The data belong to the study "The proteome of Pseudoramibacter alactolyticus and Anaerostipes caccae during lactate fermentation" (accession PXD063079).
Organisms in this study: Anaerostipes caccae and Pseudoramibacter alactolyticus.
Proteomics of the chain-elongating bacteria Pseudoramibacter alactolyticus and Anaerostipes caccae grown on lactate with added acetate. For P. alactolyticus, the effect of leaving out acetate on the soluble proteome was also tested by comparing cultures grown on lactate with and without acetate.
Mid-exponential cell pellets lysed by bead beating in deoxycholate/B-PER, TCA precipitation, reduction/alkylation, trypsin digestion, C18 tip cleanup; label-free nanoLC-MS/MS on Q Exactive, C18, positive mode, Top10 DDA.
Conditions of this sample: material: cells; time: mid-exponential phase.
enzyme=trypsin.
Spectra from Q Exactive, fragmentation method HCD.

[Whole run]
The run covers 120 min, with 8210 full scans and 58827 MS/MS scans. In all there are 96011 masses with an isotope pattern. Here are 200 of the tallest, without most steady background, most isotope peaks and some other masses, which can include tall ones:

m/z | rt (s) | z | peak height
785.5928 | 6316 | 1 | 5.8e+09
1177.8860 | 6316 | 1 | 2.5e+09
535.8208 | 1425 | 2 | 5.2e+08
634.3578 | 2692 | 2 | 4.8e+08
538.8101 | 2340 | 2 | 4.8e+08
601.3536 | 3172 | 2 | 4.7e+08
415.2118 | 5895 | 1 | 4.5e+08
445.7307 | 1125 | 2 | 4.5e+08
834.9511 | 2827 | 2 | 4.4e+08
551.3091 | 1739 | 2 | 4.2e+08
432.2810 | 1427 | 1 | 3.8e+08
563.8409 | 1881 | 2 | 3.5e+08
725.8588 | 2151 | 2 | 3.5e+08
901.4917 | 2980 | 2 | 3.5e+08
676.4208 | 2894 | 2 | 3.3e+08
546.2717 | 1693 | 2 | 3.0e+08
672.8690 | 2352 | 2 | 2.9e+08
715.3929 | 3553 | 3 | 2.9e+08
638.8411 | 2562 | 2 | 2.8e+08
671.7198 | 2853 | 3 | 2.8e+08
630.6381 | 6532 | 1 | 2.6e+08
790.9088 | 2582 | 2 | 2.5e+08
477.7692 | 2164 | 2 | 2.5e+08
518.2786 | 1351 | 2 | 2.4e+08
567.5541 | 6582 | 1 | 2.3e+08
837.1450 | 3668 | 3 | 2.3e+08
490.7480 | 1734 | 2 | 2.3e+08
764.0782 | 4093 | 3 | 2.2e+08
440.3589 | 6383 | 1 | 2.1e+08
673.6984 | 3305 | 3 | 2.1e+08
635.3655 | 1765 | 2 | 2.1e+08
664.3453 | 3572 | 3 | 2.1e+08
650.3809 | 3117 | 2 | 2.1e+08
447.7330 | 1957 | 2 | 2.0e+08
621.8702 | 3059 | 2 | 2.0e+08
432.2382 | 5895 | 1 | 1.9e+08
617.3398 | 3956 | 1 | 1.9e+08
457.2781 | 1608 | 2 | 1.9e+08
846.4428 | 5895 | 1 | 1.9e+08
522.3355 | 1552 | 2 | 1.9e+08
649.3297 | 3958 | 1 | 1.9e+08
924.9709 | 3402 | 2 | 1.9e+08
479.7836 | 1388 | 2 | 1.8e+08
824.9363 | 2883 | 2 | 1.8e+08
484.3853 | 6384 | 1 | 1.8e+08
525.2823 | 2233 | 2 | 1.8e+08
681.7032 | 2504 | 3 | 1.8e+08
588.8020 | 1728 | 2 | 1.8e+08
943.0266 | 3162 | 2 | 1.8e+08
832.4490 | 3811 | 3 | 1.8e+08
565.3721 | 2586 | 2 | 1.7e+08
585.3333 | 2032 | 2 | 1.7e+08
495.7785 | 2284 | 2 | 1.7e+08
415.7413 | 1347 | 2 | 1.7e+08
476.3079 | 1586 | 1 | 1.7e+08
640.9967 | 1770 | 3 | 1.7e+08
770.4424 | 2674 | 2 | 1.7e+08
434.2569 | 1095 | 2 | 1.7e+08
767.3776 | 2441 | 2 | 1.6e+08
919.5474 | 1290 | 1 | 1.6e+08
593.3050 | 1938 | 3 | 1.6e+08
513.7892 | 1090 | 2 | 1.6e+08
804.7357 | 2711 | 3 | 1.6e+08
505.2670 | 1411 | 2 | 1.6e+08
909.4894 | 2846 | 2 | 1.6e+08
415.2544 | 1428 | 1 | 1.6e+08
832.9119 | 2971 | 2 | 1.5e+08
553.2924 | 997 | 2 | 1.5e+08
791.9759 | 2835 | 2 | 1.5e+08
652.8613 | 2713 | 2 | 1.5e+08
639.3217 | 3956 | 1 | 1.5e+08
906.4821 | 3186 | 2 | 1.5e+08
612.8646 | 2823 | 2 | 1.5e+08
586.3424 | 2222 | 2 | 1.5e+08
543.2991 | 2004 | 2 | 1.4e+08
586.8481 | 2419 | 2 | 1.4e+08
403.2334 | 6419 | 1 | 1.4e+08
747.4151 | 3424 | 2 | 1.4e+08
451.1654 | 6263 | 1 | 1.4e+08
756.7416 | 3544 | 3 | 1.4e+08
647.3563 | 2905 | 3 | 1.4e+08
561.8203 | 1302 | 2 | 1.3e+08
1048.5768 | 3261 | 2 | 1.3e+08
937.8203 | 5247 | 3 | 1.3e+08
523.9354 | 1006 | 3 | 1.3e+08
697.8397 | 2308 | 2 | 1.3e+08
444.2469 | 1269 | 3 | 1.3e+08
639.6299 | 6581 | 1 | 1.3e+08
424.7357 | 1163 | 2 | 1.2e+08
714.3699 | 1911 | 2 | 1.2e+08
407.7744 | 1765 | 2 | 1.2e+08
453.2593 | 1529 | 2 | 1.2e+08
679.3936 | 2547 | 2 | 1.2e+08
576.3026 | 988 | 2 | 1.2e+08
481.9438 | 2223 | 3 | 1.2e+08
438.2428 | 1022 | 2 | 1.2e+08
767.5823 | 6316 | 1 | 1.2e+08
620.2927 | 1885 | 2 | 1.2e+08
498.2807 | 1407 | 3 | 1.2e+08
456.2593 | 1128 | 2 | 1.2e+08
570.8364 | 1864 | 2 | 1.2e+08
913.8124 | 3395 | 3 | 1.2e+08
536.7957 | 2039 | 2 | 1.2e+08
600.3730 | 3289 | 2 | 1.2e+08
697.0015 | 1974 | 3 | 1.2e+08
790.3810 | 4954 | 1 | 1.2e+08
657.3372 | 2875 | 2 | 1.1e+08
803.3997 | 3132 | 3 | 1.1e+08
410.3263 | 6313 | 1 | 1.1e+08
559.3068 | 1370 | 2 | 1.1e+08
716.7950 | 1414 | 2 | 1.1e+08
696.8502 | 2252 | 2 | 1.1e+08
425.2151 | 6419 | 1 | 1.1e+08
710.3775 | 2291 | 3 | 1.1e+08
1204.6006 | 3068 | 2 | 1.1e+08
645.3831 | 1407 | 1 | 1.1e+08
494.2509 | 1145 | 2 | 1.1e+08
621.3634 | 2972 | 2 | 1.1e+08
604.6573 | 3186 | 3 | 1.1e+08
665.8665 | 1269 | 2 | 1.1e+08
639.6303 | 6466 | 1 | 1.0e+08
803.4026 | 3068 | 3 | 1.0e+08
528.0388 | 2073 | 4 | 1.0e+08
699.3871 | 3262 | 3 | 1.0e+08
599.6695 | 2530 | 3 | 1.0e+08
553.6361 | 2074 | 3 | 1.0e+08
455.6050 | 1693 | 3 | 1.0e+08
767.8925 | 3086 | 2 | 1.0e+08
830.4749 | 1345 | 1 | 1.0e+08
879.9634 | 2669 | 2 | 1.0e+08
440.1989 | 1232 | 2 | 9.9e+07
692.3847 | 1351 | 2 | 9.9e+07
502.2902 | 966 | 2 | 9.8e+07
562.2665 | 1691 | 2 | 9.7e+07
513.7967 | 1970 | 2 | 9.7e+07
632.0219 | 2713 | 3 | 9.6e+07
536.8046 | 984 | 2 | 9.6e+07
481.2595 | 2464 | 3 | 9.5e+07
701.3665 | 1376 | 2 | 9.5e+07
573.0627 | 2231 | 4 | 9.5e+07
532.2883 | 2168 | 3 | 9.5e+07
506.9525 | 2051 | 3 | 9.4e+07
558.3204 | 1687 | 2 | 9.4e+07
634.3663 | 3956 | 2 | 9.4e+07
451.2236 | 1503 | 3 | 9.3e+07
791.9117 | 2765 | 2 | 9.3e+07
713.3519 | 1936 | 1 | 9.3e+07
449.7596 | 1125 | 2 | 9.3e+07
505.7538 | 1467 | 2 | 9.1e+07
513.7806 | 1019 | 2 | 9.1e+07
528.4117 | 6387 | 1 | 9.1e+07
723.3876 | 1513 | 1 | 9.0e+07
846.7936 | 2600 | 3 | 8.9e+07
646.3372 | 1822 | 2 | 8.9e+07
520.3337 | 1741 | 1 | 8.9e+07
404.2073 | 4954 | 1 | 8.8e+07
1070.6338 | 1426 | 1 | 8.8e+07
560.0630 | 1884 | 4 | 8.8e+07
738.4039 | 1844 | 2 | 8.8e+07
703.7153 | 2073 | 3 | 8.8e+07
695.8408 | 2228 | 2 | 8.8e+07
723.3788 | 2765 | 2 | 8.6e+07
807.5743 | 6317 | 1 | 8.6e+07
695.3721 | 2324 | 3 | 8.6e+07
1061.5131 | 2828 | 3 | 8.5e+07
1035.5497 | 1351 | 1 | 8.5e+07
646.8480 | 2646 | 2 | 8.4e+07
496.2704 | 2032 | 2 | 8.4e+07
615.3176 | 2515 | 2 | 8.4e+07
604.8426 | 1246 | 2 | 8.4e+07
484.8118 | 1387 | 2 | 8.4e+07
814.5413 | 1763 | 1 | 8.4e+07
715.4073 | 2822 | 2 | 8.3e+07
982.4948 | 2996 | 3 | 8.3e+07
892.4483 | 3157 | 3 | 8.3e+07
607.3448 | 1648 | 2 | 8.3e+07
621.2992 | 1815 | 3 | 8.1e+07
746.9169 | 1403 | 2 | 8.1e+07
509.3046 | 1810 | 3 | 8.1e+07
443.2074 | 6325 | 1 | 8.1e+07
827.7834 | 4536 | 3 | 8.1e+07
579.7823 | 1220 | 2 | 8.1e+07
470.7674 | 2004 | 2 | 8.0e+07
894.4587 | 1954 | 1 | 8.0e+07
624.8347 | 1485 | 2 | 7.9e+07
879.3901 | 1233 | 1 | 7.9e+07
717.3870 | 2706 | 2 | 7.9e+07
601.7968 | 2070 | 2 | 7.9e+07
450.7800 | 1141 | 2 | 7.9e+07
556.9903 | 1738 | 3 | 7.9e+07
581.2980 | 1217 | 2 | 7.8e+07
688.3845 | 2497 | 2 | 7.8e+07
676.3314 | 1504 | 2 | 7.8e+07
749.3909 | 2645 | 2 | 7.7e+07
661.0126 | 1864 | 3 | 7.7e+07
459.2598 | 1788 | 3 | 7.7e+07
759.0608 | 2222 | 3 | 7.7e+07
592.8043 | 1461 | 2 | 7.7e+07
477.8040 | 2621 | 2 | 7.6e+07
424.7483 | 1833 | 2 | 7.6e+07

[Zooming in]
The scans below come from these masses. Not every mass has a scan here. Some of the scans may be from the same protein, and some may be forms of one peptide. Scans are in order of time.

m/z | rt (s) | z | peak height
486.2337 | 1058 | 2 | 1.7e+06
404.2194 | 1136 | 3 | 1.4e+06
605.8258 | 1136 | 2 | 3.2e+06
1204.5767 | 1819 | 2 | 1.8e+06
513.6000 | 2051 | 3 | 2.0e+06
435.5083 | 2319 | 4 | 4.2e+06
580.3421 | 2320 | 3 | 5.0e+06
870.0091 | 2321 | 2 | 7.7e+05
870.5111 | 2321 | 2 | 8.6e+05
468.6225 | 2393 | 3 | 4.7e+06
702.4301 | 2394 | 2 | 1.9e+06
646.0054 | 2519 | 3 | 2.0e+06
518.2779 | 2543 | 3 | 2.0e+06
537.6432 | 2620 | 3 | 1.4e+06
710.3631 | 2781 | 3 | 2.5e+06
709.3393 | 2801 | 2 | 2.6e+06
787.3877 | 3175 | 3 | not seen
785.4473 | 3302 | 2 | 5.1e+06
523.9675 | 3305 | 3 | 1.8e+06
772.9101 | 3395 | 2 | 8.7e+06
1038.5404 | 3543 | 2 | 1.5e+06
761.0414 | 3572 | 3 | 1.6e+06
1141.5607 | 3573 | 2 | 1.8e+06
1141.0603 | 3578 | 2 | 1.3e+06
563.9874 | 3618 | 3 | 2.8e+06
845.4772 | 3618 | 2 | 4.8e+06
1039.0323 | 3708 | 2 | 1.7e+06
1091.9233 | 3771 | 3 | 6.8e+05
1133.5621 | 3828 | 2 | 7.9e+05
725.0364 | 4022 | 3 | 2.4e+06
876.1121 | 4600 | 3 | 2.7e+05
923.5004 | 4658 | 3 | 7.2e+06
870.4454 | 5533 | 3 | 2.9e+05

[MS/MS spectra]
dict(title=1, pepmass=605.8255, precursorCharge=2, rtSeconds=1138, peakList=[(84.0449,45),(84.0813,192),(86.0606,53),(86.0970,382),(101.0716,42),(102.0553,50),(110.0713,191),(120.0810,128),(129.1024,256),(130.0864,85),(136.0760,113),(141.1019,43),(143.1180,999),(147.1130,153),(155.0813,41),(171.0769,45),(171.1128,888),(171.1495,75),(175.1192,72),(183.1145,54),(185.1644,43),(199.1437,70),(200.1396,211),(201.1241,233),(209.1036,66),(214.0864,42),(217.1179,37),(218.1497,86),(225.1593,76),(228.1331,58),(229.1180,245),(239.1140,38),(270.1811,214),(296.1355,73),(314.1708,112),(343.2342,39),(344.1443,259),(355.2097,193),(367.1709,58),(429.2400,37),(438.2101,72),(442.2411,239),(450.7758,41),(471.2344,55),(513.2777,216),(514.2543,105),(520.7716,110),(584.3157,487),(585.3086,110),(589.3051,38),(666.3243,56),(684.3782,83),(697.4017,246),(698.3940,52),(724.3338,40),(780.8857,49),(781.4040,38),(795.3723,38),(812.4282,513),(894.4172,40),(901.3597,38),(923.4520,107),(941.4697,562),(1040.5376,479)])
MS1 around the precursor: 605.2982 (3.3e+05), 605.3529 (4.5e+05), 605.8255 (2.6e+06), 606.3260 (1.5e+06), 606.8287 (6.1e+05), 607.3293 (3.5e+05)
Potential peptides:
  AVVEDIAASHAK (almost certain, 99%)
Peak labels: 147.1130 -> y1; 218.1497 -> y2; 355.2097 -> y3; 442.2411 -> y4; 513.2777 -> y5; 584.3157 -> y6; 697.4017 -> y7; 812.4282 -> y8; 941.4697 -> y9; 471.2344 -> y9^2+; 1040.5376 -> y10; 520.7716 -> y10^2+; 171.1128 -> b2; 270.1811 -> b3; 514.2543 -> b5; 129.1024 -> y1-H2O; 130.0864 -> y1-NH3; 200.1396 -> y2-H2O; 201.1241 -> y2-NH3; 923.4520 -> y9-H2O; 143.1180 -> a2; 171.1495 -> internal VV-CO; 199.1437 -> internal VV; 209.1036 -> internal HA; 229.1180 -> internal VE; 296.1355 -> internal ASH; 344.1443 -> internal VED; 367.1709 -> internal AASH; 84.0449 -> immonium E-H2O; 84.0813 -> immonium K-NH3; 86.0970 -> immonium L/I; 102.0553 -> immonium E; 110.0713 -> immonium H

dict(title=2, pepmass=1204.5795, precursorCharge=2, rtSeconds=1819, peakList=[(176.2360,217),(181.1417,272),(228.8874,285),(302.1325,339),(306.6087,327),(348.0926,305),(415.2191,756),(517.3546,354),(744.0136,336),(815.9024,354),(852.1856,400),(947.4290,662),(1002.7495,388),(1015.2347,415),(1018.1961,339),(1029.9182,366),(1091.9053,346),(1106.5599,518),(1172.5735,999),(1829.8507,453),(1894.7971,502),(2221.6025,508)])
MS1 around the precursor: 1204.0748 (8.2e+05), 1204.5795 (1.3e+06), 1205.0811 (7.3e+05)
Potential peptides: no confident match

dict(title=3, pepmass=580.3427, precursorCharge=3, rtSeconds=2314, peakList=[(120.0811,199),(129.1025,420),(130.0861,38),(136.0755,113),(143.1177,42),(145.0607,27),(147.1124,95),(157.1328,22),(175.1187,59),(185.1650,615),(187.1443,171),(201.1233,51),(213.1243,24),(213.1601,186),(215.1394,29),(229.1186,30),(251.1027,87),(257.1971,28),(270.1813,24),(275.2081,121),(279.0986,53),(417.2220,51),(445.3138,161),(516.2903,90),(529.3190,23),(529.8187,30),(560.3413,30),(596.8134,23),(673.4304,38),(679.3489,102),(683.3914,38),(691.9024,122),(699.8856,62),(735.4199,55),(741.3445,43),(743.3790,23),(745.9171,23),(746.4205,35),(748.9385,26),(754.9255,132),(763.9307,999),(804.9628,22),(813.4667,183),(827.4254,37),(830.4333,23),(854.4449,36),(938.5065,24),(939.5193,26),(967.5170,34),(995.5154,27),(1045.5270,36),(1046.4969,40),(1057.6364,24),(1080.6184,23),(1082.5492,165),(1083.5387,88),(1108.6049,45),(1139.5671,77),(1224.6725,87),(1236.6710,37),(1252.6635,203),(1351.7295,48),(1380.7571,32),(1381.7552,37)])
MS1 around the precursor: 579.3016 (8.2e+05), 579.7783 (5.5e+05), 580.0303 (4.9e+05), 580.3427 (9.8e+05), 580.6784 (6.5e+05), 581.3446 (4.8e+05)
Potential peptides:
  LVGSPLDRDIIDGLKK (almost certain, 99%)
Peak labels: 147.1124 -> y1; 275.2081 -> y2; 445.3138 -> y4; 560.3413 -> y5; 673.4304 -> y6; 1057.6364 -> y9; 529.3190 -> y9^2+; 691.9024 -> y12^2+; 735.4199 -> y13^2+; 763.9307 -> y14^2+; 813.4667 -> y15^2+; 213.1601 -> b2; 270.1813 -> b3; 1351.7295 -> b13; 129.1025 -> y1-H2O; 130.0861 -> y1-NH3; 257.1971 -> y2-H2O; 683.3914 -> y12-NH3^2+; 754.9255 -> y14-H2O^2+; 185.1650 -> a2; 145.0607 -> internal GS; 201.1233 -> internal LD-CO; 229.1186 -> internal LD; 529.8187 -> y9^2+ M+1

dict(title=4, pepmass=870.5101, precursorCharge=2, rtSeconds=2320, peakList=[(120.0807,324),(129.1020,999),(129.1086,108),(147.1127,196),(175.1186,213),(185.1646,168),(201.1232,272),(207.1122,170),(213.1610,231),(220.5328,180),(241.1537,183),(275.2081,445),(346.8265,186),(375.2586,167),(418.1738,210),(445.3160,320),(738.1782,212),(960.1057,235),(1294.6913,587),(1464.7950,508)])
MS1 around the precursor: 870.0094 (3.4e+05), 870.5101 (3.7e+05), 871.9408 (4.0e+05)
Potential peptides:
  LVGSPLDRDIIDGLKK via the M+1 peak (highly likely, 85%)
Peak labels: 147.1127 -> y1; 275.2081 -> y2; 445.3160 -> y4; 213.1610 -> b2; 1294.6913 -> b12; 1464.7950 -> b14; 129.1020 -> y1-H2O; 185.1646 -> a2

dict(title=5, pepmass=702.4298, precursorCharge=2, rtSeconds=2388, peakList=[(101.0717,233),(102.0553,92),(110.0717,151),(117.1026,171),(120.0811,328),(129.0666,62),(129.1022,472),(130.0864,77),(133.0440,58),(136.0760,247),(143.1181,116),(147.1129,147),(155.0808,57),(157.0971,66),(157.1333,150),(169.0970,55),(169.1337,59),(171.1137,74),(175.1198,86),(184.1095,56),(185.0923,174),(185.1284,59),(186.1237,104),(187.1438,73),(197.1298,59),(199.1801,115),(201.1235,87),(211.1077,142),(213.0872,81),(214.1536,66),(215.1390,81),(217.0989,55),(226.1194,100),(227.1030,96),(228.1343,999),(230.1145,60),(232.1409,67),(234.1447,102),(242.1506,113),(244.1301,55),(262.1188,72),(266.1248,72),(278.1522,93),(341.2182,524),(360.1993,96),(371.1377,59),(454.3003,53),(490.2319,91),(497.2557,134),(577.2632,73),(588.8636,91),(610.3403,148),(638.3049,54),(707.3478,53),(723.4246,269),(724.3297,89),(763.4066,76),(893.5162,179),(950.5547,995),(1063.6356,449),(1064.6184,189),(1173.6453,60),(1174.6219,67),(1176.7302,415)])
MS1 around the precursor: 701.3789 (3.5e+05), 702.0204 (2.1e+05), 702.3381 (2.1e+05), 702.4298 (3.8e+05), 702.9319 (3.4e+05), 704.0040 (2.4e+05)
Potential peptides:
  VQLIGGIILHQGR (almost certain, 99%)
Peak labels: 175.1198 -> y1; 232.1409 -> y2; 360.1993 -> y3; 497.2557 -> y4; 610.3403 -> y5; 723.4246 -> y6; 950.5547 -> y9; 1063.6356 -> y10; 1176.7302 -> y11; 588.8636 -> y11^2+; 228.1343 -> b2; 341.2182 -> b3; 454.3003 -> b4; 211.1077 -> b2-NH3; 143.1181 -> internal IG-CO; 171.1137 -> internal IG; 214.1536 -> internal QL-CO; 242.1506 -> internal QL; 266.1248 -> internal HQ; 101.0717 -> immonium Q; 110.0717 -> immonium H

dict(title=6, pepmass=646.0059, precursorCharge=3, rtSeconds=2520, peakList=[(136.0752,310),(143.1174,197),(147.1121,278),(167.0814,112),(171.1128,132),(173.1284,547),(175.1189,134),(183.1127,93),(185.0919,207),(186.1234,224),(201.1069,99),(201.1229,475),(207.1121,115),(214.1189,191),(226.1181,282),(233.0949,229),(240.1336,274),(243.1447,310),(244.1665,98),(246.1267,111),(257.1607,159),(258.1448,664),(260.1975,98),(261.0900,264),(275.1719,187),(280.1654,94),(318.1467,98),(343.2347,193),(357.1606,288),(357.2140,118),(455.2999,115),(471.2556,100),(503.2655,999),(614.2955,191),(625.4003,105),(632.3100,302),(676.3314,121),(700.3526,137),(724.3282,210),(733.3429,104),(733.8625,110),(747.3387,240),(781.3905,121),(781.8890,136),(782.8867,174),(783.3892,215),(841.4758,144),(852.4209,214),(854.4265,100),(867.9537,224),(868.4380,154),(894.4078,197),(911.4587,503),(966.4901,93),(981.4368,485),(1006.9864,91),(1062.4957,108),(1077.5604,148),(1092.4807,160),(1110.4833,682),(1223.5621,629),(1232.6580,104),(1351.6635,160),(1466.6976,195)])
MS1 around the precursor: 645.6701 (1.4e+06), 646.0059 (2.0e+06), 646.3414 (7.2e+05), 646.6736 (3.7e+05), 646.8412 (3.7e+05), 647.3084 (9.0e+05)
Potential peptides:
  ISGIVNKIESFDEPMQK via the M+1 peak (almost certain, 99%)
Peak labels: 147.1121 -> y1; 275.1719 -> y2; 503.2655 -> y4; 632.3100 -> y5; 747.3387 -> y6; 894.4078 -> y7; 981.4368 -> y8; 1110.4833 -> y9; 1223.5621 -> y10; 1351.6635 -> y11; 676.3314 -> y11^2+; 733.3429 -> y12^2+; 782.8867 -> y13^2+; 867.9537 -> y15^2+; 911.4587 -> y16^2+; 201.1229 -> b2; 258.1448 -> b3; 257.1607 -> y2-H2O; 614.2955 -> y5-H2O; 1092.4807 -> y9-H2O; 183.1127 -> b2-H2O; 240.1336 -> b3-H2O; 173.1284 -> a2; 143.1174 -> internal GI-CO; 171.1128 -> internal GI; 186.1234 -> internal VN-CO; 214.1189 -> internal VN; 243.1447 -> internal NK; 357.1606 -> internal PMQ; 357.2140 -> internal SGIV; 455.2999 -> internal IVNK; 783.3892 -> y13^2+ M+1

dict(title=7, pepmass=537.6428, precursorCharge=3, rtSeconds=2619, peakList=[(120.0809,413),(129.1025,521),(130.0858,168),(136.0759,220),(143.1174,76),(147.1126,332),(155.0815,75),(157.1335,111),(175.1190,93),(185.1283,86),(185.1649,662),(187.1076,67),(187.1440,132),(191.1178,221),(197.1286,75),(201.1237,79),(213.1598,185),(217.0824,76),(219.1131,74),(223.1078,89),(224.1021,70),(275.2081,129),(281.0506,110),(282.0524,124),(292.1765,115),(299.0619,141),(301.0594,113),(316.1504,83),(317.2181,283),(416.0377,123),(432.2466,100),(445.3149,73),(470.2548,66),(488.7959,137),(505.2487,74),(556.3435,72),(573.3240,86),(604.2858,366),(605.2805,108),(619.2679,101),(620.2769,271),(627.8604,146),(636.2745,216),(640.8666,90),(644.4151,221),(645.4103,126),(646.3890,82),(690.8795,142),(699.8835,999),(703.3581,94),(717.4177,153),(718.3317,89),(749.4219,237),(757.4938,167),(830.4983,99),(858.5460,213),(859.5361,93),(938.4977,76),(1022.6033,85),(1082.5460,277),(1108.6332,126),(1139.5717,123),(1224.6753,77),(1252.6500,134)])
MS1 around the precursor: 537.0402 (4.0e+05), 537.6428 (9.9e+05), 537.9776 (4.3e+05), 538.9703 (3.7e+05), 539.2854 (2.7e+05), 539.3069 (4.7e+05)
Relative to scan 3, the neutral mass is about 128.10 Da lighter. Shared peaks include scan 3's b2 and y1. Shifted by that mass, divided by the ion's charge: scan 3's y4 to 317.2181 (y3 here), y5 to 432.2466 (y4 here), y12^2+ to 627.8604 (y11^2+ here), y14^2+ to 699.8835 (y13^2+ here), y15^2+ to 749.4219 (y14^2+ here).
Potential peptides:
  LVGSPLDRDIIDGLK (highly likely, 90%)
Peak labels: 147.1126 -> y1; 317.2181 -> y3; 432.2466 -> y4; 627.8604 -> y11^2+; 699.8835 -> y13^2+; 749.4219 -> y14^2+; 213.1598 -> b2; 129.1025 -> y1-H2O; 130.0858 -> y1-NH3; 690.8795 -> y13-H2O^2+; 185.1649 -> a2

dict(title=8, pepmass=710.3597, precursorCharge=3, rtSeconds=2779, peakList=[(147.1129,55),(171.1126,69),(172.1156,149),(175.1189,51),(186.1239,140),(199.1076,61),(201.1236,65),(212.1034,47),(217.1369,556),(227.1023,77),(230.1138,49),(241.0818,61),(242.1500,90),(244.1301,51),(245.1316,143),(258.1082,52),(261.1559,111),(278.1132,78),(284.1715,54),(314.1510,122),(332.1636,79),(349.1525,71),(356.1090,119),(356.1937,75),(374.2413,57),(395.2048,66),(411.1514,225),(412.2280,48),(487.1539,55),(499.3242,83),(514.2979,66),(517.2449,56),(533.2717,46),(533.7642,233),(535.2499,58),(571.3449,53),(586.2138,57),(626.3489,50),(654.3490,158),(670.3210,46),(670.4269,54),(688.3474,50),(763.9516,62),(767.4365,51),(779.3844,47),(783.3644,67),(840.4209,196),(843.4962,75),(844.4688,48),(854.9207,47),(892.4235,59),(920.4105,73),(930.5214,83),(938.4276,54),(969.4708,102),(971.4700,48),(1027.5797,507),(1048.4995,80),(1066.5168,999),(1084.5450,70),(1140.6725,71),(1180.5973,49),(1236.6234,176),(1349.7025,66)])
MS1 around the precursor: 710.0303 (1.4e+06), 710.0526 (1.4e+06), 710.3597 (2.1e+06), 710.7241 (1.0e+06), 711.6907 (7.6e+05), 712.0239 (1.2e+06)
Potential peptides:
  MISVYN[Deamidated]ALGIPEGEEIQHK (more likely than not, 80%)
  MISVYNALGIPEGEEIQHK via the M+1 peak (less likely, 10%)
Peak labels under the best match: 147.1129 -> y1; 284.1715 -> y2; 412.2280 -> y3; 840.4209 -> y7; 969.4708 -> y8; 1066.5168 -> y9; 533.7642 -> y9^2+; 1236.6234 -> y11; 1349.7025 -> y12; 245.1316 -> b2; 332.1636 -> b3; 395.2048 -> y3-NH3; 1048.4995 -> y9-H2O; 314.1510 -> b3-H2O; 217.1369 -> a2; 171.1126 -> internal LG; 199.1076 -> internal PE-CO; 201.1236 -> internal IS; 227.1023 -> internal PE; 242.1500 -> internal IQ

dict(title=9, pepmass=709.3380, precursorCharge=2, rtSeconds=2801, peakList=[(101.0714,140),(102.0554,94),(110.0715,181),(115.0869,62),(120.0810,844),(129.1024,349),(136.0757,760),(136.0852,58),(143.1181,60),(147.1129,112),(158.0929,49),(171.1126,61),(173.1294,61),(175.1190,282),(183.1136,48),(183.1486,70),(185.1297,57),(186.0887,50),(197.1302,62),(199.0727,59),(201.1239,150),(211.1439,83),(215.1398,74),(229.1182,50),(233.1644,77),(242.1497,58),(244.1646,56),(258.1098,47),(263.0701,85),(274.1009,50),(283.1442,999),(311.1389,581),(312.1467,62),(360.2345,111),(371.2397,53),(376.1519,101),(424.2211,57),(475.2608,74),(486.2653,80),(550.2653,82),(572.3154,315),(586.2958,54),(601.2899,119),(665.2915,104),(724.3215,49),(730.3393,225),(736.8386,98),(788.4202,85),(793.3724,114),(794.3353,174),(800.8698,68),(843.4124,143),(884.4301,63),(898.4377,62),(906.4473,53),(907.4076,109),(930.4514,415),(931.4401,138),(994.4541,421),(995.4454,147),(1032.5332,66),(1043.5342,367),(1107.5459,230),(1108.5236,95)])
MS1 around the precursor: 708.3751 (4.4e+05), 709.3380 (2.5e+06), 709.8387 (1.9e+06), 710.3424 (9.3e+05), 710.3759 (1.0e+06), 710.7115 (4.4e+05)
Potential peptides:
  FYLSLEDDLM[Oxidation]R (almost certain, 99%)
Peak labels: 175.1190 -> y1; 550.2653 -> y4; 665.2915 -> y5; 794.3353 -> y6; 994.4541 -> y8; 311.1389 -> b2; 424.2211 -> b3; 158.0929 -> y1-NH3; 371.2397 -> y3-CH4SO; 486.2653 -> y4-CH4SO; 601.2899 -> y5-CH4SO; 730.3393 -> y6-CH4SO; 930.4514 -> y8-CH4SO; 1043.5342 -> y9-CH4SO; 283.1442 -> a2; 173.1294 -> internal LS-CO; 183.1136 -> internal LS-H2O; 201.1239 -> internal LS; 229.1182 -> internal DL; 376.1519 -> internal DLM[Oxidation]; 102.0554 -> immonium E; 120.0810 -> immonium F; 136.0757 -> immonium Y

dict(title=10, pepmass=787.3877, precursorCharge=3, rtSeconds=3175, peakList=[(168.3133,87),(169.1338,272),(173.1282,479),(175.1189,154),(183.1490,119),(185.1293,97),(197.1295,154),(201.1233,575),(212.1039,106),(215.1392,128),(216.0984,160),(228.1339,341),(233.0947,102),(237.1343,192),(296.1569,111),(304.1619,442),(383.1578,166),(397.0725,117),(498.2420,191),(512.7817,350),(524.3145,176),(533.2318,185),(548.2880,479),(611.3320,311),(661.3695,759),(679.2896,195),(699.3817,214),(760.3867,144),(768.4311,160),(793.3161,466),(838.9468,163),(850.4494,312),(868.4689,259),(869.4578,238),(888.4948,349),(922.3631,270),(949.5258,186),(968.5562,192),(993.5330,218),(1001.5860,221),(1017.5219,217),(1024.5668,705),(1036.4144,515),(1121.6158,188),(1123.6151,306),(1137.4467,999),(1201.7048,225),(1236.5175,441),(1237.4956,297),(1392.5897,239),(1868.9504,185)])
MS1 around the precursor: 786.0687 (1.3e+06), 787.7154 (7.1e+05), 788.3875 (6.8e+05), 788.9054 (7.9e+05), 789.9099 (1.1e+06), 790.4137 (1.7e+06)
Potential peptides:
  VHNFLGVTVGVVTNEMENDER via the M+1 peak (almost certain, 99%)
Peak labels: 175.1189 -> y1; 304.1619 -> y2; 533.2318 -> y4; 793.3161 -> y6; 922.3631 -> y7; 1036.4144 -> y8; 1137.4467 -> y9; 1236.5175 -> y10; 1392.5897 -> y12; 237.1343 -> b2; 498.2420 -> b4; 611.3320 -> b5; 868.4689 -> b8; 1024.5668 -> b10; 512.7817 -> b10^2+; 1123.6151 -> b11; 850.4494 -> b8-H2O; 949.5258 -> b9-H2O; 173.1282 -> internal VT-CO; 201.1233 -> internal VT; 216.0984 -> internal TN

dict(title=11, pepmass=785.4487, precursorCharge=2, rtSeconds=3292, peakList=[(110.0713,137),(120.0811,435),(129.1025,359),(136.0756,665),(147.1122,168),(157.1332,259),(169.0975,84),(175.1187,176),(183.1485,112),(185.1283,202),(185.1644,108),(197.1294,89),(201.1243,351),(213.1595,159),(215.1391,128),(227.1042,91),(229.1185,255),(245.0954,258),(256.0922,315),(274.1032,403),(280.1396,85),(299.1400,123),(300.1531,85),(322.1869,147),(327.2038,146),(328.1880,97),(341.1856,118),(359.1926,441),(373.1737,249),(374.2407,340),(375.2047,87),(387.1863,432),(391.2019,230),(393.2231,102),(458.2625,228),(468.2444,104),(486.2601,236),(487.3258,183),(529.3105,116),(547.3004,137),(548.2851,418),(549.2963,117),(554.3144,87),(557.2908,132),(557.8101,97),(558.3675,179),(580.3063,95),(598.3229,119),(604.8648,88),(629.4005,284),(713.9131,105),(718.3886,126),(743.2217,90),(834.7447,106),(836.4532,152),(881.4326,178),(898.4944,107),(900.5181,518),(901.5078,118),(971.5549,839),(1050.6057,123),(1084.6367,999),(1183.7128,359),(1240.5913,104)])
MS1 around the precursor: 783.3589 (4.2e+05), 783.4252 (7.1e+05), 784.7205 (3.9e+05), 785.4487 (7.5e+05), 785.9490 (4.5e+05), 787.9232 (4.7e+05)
Potential peptides:
  GTDIVLADGVAALGGLK (almost certain, 99%)
Peak labels: 147.1122 -> y1; 374.2407 -> y4; 487.3258 -> y5; 558.3675 -> y6; 629.4005 -> y7; 900.5181 -> y10; 971.5549 -> y11; 1084.6367 -> y12; 1183.7128 -> y13; 274.1032 -> b3; 387.1863 -> b4; 486.2601 -> b5; 129.1025 -> y1-H2O; 256.0922 -> b3-H2O; 468.2444 -> b5-H2O; 359.1926 -> a4; 458.2625 -> a5; 328.1880 -> internal DIV
Probably mixed in: AAHLPGMC[Carbamidomethyl]AALFPM[Oxidation]PVIGIPM[Oxidation]K, charge 3, m/z 785.40; its peaks: 280.1396 -> b3; 391.2019 -> y3; 393.2231 -> b4; 547.3004 -> b6

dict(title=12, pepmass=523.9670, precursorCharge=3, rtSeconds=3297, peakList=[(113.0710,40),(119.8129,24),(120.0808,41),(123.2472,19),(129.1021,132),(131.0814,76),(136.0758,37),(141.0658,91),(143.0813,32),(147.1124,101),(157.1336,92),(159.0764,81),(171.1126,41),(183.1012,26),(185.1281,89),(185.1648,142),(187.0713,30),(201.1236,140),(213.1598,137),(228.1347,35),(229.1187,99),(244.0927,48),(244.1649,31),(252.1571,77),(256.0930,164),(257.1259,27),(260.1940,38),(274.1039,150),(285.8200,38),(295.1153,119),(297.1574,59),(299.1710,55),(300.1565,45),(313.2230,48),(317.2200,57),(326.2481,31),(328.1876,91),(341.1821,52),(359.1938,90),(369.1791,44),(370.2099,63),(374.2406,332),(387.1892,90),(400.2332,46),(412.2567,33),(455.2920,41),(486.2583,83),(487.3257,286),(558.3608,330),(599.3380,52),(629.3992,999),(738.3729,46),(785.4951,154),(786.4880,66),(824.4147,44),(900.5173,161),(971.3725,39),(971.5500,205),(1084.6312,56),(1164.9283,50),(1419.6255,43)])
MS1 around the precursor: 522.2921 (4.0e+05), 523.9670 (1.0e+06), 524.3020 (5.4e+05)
The same neutral mass as scan 11, at another charge and at about the same time. Shared peaks include that scan's y1, y4, y5, y6, y7, y10, y11 and y12.
Potential peptides:
  GTDIVLADGVAALGGLK (almost certain, 99%)
Peak labels: 147.1124 -> y1; 260.1940 -> y2; 317.2200 -> y3; 374.2406 -> y4; 487.3257 -> y5; 244.1649 -> y5^2+; 558.3608 -> y6; 629.3992 -> y7; 785.4951 -> y9; 900.5173 -> y10; 971.5500 -> y11; 1084.6312 -> y12; 159.0764 -> b2; 274.1039 -> b3; 387.1892 -> b4; 486.2583 -> b5; 599.3380 -> b6; 129.1021 -> y1-H2O; 141.0658 -> b2-H2O; 256.0930 -> b3-H2O; 369.1791 -> b4-H2O; 824.4147 -> b9-H2O; 131.0814 -> a2; 359.1938 -> a4; 143.0813 -> internal AA; 157.1336 -> internal LA-CO; 171.1126 -> internal VA; 185.1281 -> internal LA; 185.1648 -> internal IV-CO; 187.0713 -> internal AD; 201.1236 -> internal DI-CO; 213.1598 -> internal IV; 228.1347 -> internal GVA; 229.1187 -> internal DI; 244.0927 -> internal ADG; 299.1710 -> internal GVAA; 300.1565 -> internal LAD; 328.1876 -> internal DIV

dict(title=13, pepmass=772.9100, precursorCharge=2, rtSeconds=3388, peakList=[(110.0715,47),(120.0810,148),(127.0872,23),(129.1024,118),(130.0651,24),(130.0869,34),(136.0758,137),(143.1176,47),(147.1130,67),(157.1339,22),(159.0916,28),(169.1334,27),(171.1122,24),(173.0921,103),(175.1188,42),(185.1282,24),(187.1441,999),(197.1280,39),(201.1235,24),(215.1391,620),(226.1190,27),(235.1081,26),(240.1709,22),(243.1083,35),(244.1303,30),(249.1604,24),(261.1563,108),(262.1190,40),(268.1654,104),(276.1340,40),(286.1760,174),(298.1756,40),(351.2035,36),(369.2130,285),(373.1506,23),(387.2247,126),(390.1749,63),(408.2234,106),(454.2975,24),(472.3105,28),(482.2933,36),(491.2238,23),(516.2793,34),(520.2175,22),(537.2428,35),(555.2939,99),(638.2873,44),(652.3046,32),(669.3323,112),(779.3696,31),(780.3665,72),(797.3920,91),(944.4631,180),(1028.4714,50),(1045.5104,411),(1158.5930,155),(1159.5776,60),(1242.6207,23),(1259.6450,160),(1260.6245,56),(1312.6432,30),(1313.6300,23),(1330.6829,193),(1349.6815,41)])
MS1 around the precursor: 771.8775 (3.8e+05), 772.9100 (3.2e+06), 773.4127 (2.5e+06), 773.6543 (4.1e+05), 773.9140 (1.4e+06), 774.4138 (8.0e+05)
Potential peptides:
  TLATITFQNFFNK (almost certain, 99%)
Peak labels: 147.1130 -> y1; 261.1563 -> y2; 408.2234 -> y3; 555.2939 -> y4; 669.3323 -> y5; 797.3920 -> y6; 944.4631 -> y7; 1045.5104 -> y8; 1158.5930 -> y9; 1259.6450 -> y10; 1330.6829 -> y11; 215.1391 -> b2; 286.1760 -> b3; 387.2247 -> b4; 129.1024 -> y1-H2O; 130.0869 -> y1-NH3; 244.1303 -> y2-NH3; 652.3046 -> y5-NH3; 780.3665 -> y6-NH3; 1242.6207 -> y10-NH3; 197.1280 -> b2-H2O; 268.1654 -> b3-H2O; 369.2130 -> b4-H2O; 482.2933 -> b5-H2O; 187.1441 -> a2; 157.1339 -> internal LA-CO; 173.0921 -> internal AT; 185.1282 -> internal LA; 243.1083 -> internal QN; 262.1190 -> internal NF; 276.1340 -> internal FQ; 390.1749 -> internal FQN; 491.2238 -> internal TFQN; 537.2428 -> internal FQNF; 120.0810 -> immonium F

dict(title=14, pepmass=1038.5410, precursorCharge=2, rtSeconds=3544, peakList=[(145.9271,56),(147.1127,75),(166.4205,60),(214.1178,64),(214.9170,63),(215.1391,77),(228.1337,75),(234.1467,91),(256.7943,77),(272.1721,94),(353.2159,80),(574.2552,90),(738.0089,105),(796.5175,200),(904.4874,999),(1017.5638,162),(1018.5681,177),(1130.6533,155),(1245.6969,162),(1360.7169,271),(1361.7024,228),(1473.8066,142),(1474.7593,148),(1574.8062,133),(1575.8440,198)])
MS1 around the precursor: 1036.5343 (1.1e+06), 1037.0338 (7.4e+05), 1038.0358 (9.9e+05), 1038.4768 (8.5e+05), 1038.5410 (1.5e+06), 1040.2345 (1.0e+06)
Potential peptides:
  LSNGETLDDLLPEAYAVVR via the M+1 peak (highly likely, 85%)
Peak labels: 904.4874 -> y8; 1017.5638 -> y9; 1130.6533 -> y10; 1245.6969 -> y11; 1360.7169 -> y12; 1473.8066 -> y13; 215.1391 -> internal TL; 1018.5681 -> y9 M+1

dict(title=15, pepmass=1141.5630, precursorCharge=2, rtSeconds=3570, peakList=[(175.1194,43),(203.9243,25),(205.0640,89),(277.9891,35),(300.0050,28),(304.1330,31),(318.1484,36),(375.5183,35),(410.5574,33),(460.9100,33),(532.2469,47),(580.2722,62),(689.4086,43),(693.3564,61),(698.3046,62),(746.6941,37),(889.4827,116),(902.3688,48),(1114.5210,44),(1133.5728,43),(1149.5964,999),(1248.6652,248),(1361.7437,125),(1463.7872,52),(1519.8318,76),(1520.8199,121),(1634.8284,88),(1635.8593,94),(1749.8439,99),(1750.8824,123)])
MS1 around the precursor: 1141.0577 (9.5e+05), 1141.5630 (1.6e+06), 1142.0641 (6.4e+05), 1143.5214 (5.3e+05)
Potential peptides:
  GM[Oxidation]VDLDDGTLVPYPVIFEER via the M+1 peak (almost certain, 99%)
Peak labels: 175.1194 -> y1; 580.2722 -> y4; 693.3564 -> y5; 889.4827 -> y7; 1149.5964 -> y9; 1248.6652 -> y10; 1361.7437 -> y11; 1519.8318 -> y13; 1634.8284 -> y14; 205.0640 -> b2; 304.1330 -> b3; 532.2469 -> b5; 698.3046 -> b7-CH4SO; 902.3688 -> b9-H2O; 1114.5210 -> b11-H2O

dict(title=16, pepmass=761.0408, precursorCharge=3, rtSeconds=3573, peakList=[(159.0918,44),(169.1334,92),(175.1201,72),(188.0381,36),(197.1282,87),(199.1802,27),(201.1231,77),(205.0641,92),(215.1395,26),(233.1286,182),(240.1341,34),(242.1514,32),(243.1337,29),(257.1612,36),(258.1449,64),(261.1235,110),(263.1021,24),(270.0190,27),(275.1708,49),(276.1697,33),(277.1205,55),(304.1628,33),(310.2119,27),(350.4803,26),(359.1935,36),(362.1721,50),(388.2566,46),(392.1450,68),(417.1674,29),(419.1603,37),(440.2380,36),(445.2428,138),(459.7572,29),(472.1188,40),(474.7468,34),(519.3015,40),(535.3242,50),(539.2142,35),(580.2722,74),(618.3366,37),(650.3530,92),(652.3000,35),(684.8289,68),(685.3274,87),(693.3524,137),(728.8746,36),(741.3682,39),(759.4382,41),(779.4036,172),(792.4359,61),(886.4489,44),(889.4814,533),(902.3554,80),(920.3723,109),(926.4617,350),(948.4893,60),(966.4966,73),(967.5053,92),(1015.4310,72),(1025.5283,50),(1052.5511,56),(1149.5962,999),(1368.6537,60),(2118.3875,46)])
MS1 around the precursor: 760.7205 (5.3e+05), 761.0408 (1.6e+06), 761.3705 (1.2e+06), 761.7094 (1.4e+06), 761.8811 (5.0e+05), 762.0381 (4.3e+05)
Potential peptides:
  GM[Oxidation]VDLDDGTLVPYPVIFEER (almost certain, 99%)
Peak labels: 175.1201 -> y1; 304.1628 -> y2; 580.2722 -> y4; 693.3524 -> y5; 792.4359 -> y6; 889.4814 -> y7; 445.2428 -> y7^2+; 1052.5511 -> y8; 1149.5962 -> y9; 205.0641 -> b2; 419.1603 -> b4; 920.3723 -> b9; 240.1341 -> b3-CH4SO; 902.3554 -> b9-H2O; 1015.4310 -> b10-H2O; 169.1334 -> internal VP-CO; 197.1282 -> internal VP; 215.1395 -> internal TL; 233.1286 -> internal PY-CO; 261.1235 -> internal PY; 277.1205 -> internal FE; 310.2119 -> internal LVP

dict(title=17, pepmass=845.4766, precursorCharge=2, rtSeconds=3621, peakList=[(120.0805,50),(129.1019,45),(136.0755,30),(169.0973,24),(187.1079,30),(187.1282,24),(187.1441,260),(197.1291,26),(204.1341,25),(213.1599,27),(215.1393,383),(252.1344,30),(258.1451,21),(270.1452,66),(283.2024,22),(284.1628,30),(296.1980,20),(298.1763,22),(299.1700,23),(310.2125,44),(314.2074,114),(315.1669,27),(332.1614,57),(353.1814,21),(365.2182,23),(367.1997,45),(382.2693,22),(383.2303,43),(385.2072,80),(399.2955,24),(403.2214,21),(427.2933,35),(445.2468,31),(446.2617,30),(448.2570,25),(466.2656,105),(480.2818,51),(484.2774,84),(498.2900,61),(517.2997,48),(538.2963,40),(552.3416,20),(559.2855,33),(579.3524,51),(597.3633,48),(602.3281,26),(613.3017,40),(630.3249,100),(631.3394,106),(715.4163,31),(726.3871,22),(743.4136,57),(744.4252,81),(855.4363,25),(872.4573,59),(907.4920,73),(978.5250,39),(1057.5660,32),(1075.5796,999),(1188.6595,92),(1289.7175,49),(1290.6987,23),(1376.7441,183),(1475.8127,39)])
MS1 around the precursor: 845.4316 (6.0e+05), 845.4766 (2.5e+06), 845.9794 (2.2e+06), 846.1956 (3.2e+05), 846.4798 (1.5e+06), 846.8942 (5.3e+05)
Potential peptides:
  TLVSTLPAYLNALEGK (almost certain, 99%)
Peak labels: 204.1341 -> y2; 446.2617 -> y4; 517.2997 -> y5; 631.3394 -> y6; 744.4252 -> y7; 907.4920 -> y8; 978.5250 -> y9; 1075.5796 -> y10; 538.2963 -> y10^2+; 1188.6595 -> y11; 1289.7175 -> y12; 1376.7441 -> y13; 1475.8127 -> y14; 215.1393 -> b2; 314.2074 -> b3; 129.1019 -> y1-H2O; 187.1079 -> y2-NH3; 315.1669 -> y3-H2O; 445.2468 -> y8-H2O^2+; 1057.5660 -> y10-H2O; 197.1291 -> b2-H2O; 296.1980 -> b3-H2O; 383.2303 -> b4-H2O; 484.2774 -> b5-H2O; 597.3633 -> b6-H2O; 187.1441 -> a2; 169.0973 -> internal PA; 213.1599 -> internal LV; 299.1700 -> internal LNA; 332.1614 -> internal PAY; 559.2855 -> internal PAYLN; 630.3249 -> internal PAYLNA; 136.0755 -> immonium Y

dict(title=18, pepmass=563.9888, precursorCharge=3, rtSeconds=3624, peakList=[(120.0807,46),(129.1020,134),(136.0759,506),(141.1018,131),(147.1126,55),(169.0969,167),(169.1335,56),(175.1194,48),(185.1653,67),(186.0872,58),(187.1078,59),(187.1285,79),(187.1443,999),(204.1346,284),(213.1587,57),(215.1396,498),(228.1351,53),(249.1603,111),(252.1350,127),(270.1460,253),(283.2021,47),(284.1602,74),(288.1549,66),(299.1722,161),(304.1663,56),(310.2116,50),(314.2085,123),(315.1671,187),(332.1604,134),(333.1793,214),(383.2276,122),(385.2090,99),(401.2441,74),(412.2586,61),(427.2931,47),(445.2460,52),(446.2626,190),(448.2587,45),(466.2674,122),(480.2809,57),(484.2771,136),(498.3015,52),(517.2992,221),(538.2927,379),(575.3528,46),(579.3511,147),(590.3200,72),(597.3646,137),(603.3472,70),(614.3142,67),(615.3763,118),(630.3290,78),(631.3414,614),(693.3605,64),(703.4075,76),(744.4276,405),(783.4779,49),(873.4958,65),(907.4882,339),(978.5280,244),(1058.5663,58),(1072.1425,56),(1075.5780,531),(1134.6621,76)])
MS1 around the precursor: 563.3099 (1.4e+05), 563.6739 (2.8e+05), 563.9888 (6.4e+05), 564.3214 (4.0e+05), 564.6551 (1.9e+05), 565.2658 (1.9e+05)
The same neutral mass as scan 17, in a different charge state and at about the same time. Recurring here: that scan's y4, y5, y6, y7, y8, y9, y10 and y10^2+.
Potential peptides:
  TLVSTLPAYLNALEGK (almost certain, 99%)
Peak labels: 147.1126 -> y1; 204.1346 -> y2; 333.1793 -> y3; 446.2626 -> y4; 517.2992 -> y5; 631.3414 -> y6; 744.4276 -> y7; 907.4882 -> y8; 978.5280 -> y9; 1075.5780 -> y10; 538.2927 -> y10^2+; 215.1396 -> b2; 314.2085 -> b3; 401.2441 -> b4; 615.3763 -> b6; 129.1020 -> y1-H2O; 187.1078 -> y2-NH3; 315.1671 -> y3-H2O; 614.3142 -> y6-NH3; 445.2460 -> y8-H2O^2+; 1058.5663 -> y10-NH3; 383.2276 -> b4-H2O; 484.2771 -> b5-H2O; 597.3646 -> b6-H2O; 187.1443 -> a2; 141.1018 -> internal PA-CO; 169.0969 -> internal PA; 185.1653 -> internal LV-CO; 186.0872 -> internal NA; 213.1587 -> internal LV; 228.1351 -> internal LN; 270.1460 -> internal VST-H2O; 288.1549 -> internal VST; 299.1722 -> internal LNA; 332.1604 -> internal PAY; 412.2586 -> internal LNAL; 630.3290 -> internal PAYLNA; 136.0759 -> immonium Y

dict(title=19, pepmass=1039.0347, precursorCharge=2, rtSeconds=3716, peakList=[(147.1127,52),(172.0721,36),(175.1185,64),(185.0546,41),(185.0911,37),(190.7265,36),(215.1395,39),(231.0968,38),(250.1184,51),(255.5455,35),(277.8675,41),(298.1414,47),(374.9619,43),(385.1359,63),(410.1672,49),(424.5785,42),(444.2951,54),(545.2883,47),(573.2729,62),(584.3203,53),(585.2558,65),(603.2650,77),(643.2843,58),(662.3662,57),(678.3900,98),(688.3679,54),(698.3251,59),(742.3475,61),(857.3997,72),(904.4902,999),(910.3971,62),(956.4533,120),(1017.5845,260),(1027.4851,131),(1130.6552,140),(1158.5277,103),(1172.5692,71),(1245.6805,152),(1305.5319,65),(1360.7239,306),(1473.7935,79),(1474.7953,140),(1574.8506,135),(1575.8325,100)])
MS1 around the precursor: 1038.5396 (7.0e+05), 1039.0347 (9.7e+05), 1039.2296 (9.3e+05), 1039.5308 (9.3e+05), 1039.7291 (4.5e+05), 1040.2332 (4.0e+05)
Potential peptides:
  LSN[Deamidated]GETLDDLLPEAYAVVR via the M+1 peak (highly likely, 90%)
Peak labels: 175.1185 -> y1; 444.2951 -> y4; 678.3900 -> y6; 904.4902 -> y8; 1017.5845 -> y9; 1130.6552 -> y10; 1245.6805 -> y11; 1360.7239 -> y12; 1473.7935 -> y13; 1574.8506 -> y14; 603.2650 -> b6; 1172.5692 -> b11; 298.1414 -> b3-H2O; 585.2558 -> b6-H2O; 698.3251 -> b7-H2O; 215.1395 -> internal TL; 231.0968 -> internal ET; 1474.7953 -> y13 M+1

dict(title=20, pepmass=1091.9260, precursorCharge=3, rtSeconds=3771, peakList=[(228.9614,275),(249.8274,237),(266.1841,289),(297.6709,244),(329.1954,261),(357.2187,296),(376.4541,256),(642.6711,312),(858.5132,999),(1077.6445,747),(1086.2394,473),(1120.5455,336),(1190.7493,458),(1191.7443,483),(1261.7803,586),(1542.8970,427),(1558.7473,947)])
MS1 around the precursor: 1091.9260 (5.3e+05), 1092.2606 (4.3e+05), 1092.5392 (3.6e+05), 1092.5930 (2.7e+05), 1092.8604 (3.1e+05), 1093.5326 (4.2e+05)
Potential peptides:
  KVEEFFHIDNLADPENLAIQHNIILALR via the M+1 peak (about even, 45%)
  KVEEFFHIDNLADPEN[Deamidated]LAIQHNIILALR (less likely, 15%)
Peak labels under the best match: 1077.6445 -> y9; 1190.7493 -> y10; 1261.7803 -> y11; 357.2187 -> b3; 1558.7473 -> b13; 1191.7443 -> y10 M+1

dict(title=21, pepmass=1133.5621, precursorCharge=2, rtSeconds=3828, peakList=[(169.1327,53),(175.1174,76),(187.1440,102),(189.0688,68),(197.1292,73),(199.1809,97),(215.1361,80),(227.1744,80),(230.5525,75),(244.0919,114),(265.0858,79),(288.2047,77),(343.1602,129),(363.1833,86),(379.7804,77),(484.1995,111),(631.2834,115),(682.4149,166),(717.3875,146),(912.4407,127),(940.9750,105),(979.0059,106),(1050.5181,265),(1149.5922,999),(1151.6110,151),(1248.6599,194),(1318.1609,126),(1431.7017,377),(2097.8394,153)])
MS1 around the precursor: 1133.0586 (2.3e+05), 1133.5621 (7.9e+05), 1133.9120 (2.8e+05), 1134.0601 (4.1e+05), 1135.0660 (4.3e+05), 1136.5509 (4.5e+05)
Potential peptides:
  GMVDLDDGTLVPYPVIFEER via the M+1 peak (highly likely, 90%)
Peak labels: 175.1174 -> y1; 1149.5922 -> y9; 1248.6599 -> y10; 189.0688 -> b2

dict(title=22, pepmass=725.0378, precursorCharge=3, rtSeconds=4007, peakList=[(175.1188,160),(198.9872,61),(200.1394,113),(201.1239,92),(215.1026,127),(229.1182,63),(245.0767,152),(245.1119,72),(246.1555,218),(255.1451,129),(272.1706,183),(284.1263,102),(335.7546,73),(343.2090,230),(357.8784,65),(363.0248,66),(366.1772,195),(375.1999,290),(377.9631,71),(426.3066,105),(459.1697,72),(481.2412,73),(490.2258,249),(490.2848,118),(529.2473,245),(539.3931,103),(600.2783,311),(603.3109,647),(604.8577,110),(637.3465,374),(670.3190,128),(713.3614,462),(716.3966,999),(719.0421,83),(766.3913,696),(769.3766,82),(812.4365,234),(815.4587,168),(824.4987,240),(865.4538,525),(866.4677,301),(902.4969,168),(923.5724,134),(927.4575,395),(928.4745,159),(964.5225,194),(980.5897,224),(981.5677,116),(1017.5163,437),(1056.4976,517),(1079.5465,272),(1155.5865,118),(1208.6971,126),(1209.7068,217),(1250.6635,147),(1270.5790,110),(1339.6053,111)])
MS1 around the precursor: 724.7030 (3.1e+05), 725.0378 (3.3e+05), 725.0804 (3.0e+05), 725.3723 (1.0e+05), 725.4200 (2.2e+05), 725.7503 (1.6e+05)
Potential peptides:
  DLHYAIVDEVDSVLIDEAR via the M+1 peak (almost certain, 99%)
Peak labels: 175.1188 -> y1; 246.1555 -> y2; 375.1999 -> y3; 490.2258 -> y4; 603.3109 -> y5; 716.3966 -> y6; 815.4587 -> y7; 902.4969 -> y8; 1017.5163 -> y9; 229.1182 -> b2; 366.1772 -> b3; 529.2473 -> b4; 600.2783 -> b5; 713.3614 -> b6; 812.4365 -> b7; 927.4575 -> b8; 1056.4976 -> b9; 1155.5865 -> b10; 1270.5790 -> b11; 1339.6053 -> b12-H2O; 670.3190 -> b12-H2O^2+; 201.1239 -> a2; 215.1026 -> internal VD; 245.0767 -> internal DE; 459.1697 -> internal DEVD

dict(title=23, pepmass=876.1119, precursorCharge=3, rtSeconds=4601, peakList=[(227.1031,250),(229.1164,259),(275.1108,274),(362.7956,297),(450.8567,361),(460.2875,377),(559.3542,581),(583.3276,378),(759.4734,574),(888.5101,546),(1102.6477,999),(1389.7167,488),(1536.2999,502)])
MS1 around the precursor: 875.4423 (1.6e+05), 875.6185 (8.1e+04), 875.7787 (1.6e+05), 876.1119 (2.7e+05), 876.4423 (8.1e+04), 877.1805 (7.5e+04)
Potential peptides:
  GLSFDEAM[Oxidation]EELQGVTLESIVIATR via the M+2 peak (about even, 60%)
Peak labels: 460.2875 -> y4; 559.3542 -> y5; 759.4734 -> y7; 888.5101 -> y8; 1102.6477 -> y10

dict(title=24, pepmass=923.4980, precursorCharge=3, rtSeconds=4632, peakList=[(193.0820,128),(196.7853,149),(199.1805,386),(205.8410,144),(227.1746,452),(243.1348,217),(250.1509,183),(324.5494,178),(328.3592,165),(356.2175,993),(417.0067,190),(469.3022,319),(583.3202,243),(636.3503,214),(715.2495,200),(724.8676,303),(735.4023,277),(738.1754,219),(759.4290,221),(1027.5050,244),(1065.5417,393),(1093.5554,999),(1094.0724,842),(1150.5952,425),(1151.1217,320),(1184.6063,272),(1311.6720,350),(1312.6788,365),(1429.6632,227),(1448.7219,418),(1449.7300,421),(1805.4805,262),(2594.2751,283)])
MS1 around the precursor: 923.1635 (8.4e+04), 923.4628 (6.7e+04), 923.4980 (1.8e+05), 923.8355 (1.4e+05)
Potential peptides:
  LLELIGGGPENIIHGAGDLYVTVFGGR via the M+1 peak (about even, 60%)
  LLELIGGGPEN[Deamidated]IIHGAGDLYVTVFGGR (less likely, 30%)
Peak labels under the best match: 636.3503 -> y6; 1311.6720 -> y13; 1448.7219 -> y14; 724.8676 -> y14^2+; 1093.5554 -> y22^2+; 227.1746 -> b2; 356.2175 -> b3; 469.3022 -> b4; 199.1805 -> a2; 243.1348 -> internal LE; 1312.6788 -> y13 M+1; 1449.7300 -> y14 M+1

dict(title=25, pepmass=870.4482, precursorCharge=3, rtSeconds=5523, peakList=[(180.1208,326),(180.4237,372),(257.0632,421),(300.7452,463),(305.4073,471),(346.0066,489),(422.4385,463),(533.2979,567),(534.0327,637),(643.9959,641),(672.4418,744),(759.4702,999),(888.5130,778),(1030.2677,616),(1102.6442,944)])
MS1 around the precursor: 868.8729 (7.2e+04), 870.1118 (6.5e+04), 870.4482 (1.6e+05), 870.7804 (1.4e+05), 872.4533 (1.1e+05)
Potential peptides:
  GLSFDEAMEELQGVTLESIVIATR via the M+1 peak (about even, 60%)
Peak labels: 672.4418 -> y6; 759.4702 -> y7; 888.5130 -> y8; 1102.6442 -> y10

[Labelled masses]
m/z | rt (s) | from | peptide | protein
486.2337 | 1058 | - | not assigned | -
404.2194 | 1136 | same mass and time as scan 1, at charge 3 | AVVEDIAASHAK | secA
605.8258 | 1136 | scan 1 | AVVEDIAASHAK | secA
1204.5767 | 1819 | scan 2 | not assigned | -
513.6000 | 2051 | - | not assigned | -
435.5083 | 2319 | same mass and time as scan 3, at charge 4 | LVGSPLDRDIIDGLKK | Glycerol-3-phosphate dehydrogenase (B0MGL6)
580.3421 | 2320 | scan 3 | LVGSPLDRDIIDGLKK | Glycerol-3-phosphate dehydrogenase (B0MGL6)
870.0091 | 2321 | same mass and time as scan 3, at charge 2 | LVGSPLDRDIIDGLKK | Glycerol-3-phosphate dehydrogenase (B0MGL6)
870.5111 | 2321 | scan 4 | LVGSPLDRDIIDGLKK via the M+1 peak | Glycerol-3-phosphate dehydrogenase (B0MGL6)
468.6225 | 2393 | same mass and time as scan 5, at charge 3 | VQLIGGIILHQGR | secA
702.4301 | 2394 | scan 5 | VQLIGGIILHQGR | secA
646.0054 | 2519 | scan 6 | ISGIVNKIESFDEPMQK via the M+1 peak | secA
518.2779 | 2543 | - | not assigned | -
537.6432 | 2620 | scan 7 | LVGSPLDRDIIDGLK | Glycerol-3-phosphate dehydrogenase (B0MGL6)
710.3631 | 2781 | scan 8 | MISVYN[Deamidated]ALGIPEGEEIQHK (uncertain) | secA
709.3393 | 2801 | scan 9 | FYLSLEDDLM[Oxidation]R | secA
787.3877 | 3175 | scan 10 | VHNFLGVTVGVVTNEMENDER via the M+1 peak | secA
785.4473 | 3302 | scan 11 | GTDIVLADGVAALGGLK | secA
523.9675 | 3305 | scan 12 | GTDIVLADGVAALGGLK | secA
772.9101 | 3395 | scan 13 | TLATITFQNFFNK | secA
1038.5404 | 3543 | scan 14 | LSNGETLDDLLPEAYAVVR via the M+1 peak | secA
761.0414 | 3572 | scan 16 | GM[Oxidation]VDLDDGTLVPYPVIFEER | Glycerol-3-phosphate dehydrogenase (B0MGL6)
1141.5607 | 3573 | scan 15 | GM[Oxidation]VDLDDGTLVPYPVIFEER via the M+1 peak | Glycerol-3-phosphate dehydrogenase (B0MGL6)
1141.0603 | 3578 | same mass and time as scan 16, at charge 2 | GM[Oxidation]VDLDDGTLVPYPVIFEER | Glycerol-3-phosphate dehydrogenase (B0MGL6)
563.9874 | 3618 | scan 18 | TLVSTLPAYLNALEGK | secA
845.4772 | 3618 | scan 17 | TLVSTLPAYLNALEGK | secA
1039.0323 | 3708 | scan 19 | LSN[Deamidated]GETLDDLLPEAYAVVR via the M+1 peak | secA
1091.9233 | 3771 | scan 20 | KVEEFFHIDNLADPENLAIQHNIILALR via the M+1 peak (only a guess) | secA, if the peptide is right
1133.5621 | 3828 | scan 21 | GMVDLDDGTLVPYPVIFEER via the M+1 peak | Glycerol-3-phosphate dehydrogenase (B0MGL6)
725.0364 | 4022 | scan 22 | DLHYAIVDEVDSVLIDEAR via the M+1 peak | secA
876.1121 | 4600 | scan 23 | GLSFDEAM[Oxidation]EELQGVTLESIVIATR via the M+2 peak (uncertain) | Glycerol-3-phosphate dehydrogenase (B0MGL6), if the peptide is right
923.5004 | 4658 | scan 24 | LLELIGGGPENIIHGAGDLYVTVFGGR via the M+1 peak (uncertain) | Glycerol-3-phosphate dehydrogenase (B0MGL6)
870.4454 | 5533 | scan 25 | GLSFDEAMEELQGVTLESIVIATR via the M+1 peak (uncertain) | Glycerol-3-phosphate dehydrogenase (B0MGL6), if the peptide is right

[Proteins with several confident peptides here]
- Scans 1, 5, 6, 8, 9, 10, 11, 12, 13, 14, 17, 18, 19 and 22: 11 peptides of Protein translocase subunit SecA (secA, B0MH00, Anaerostipes caccae). These scans cover residues 19-35, 52-70, 84-96, 107-122, 144-164, 200-218, 371-383, 437-448, 510-526, 557-567 and 574-592 of its 855 residues. Scan 20 may belong here too.
- Scans 3, 4, 7, 15, 16, 21 and 24: 4 peptides of Glycerol-3-phosphate dehydrogenase (ANACAC_02734, B0MGL6, Anaerostipes caccae). These scans cover residues 29-44, 109-128 and 240-266 of its 347 residues. Scans 23 and 25 may belong here too.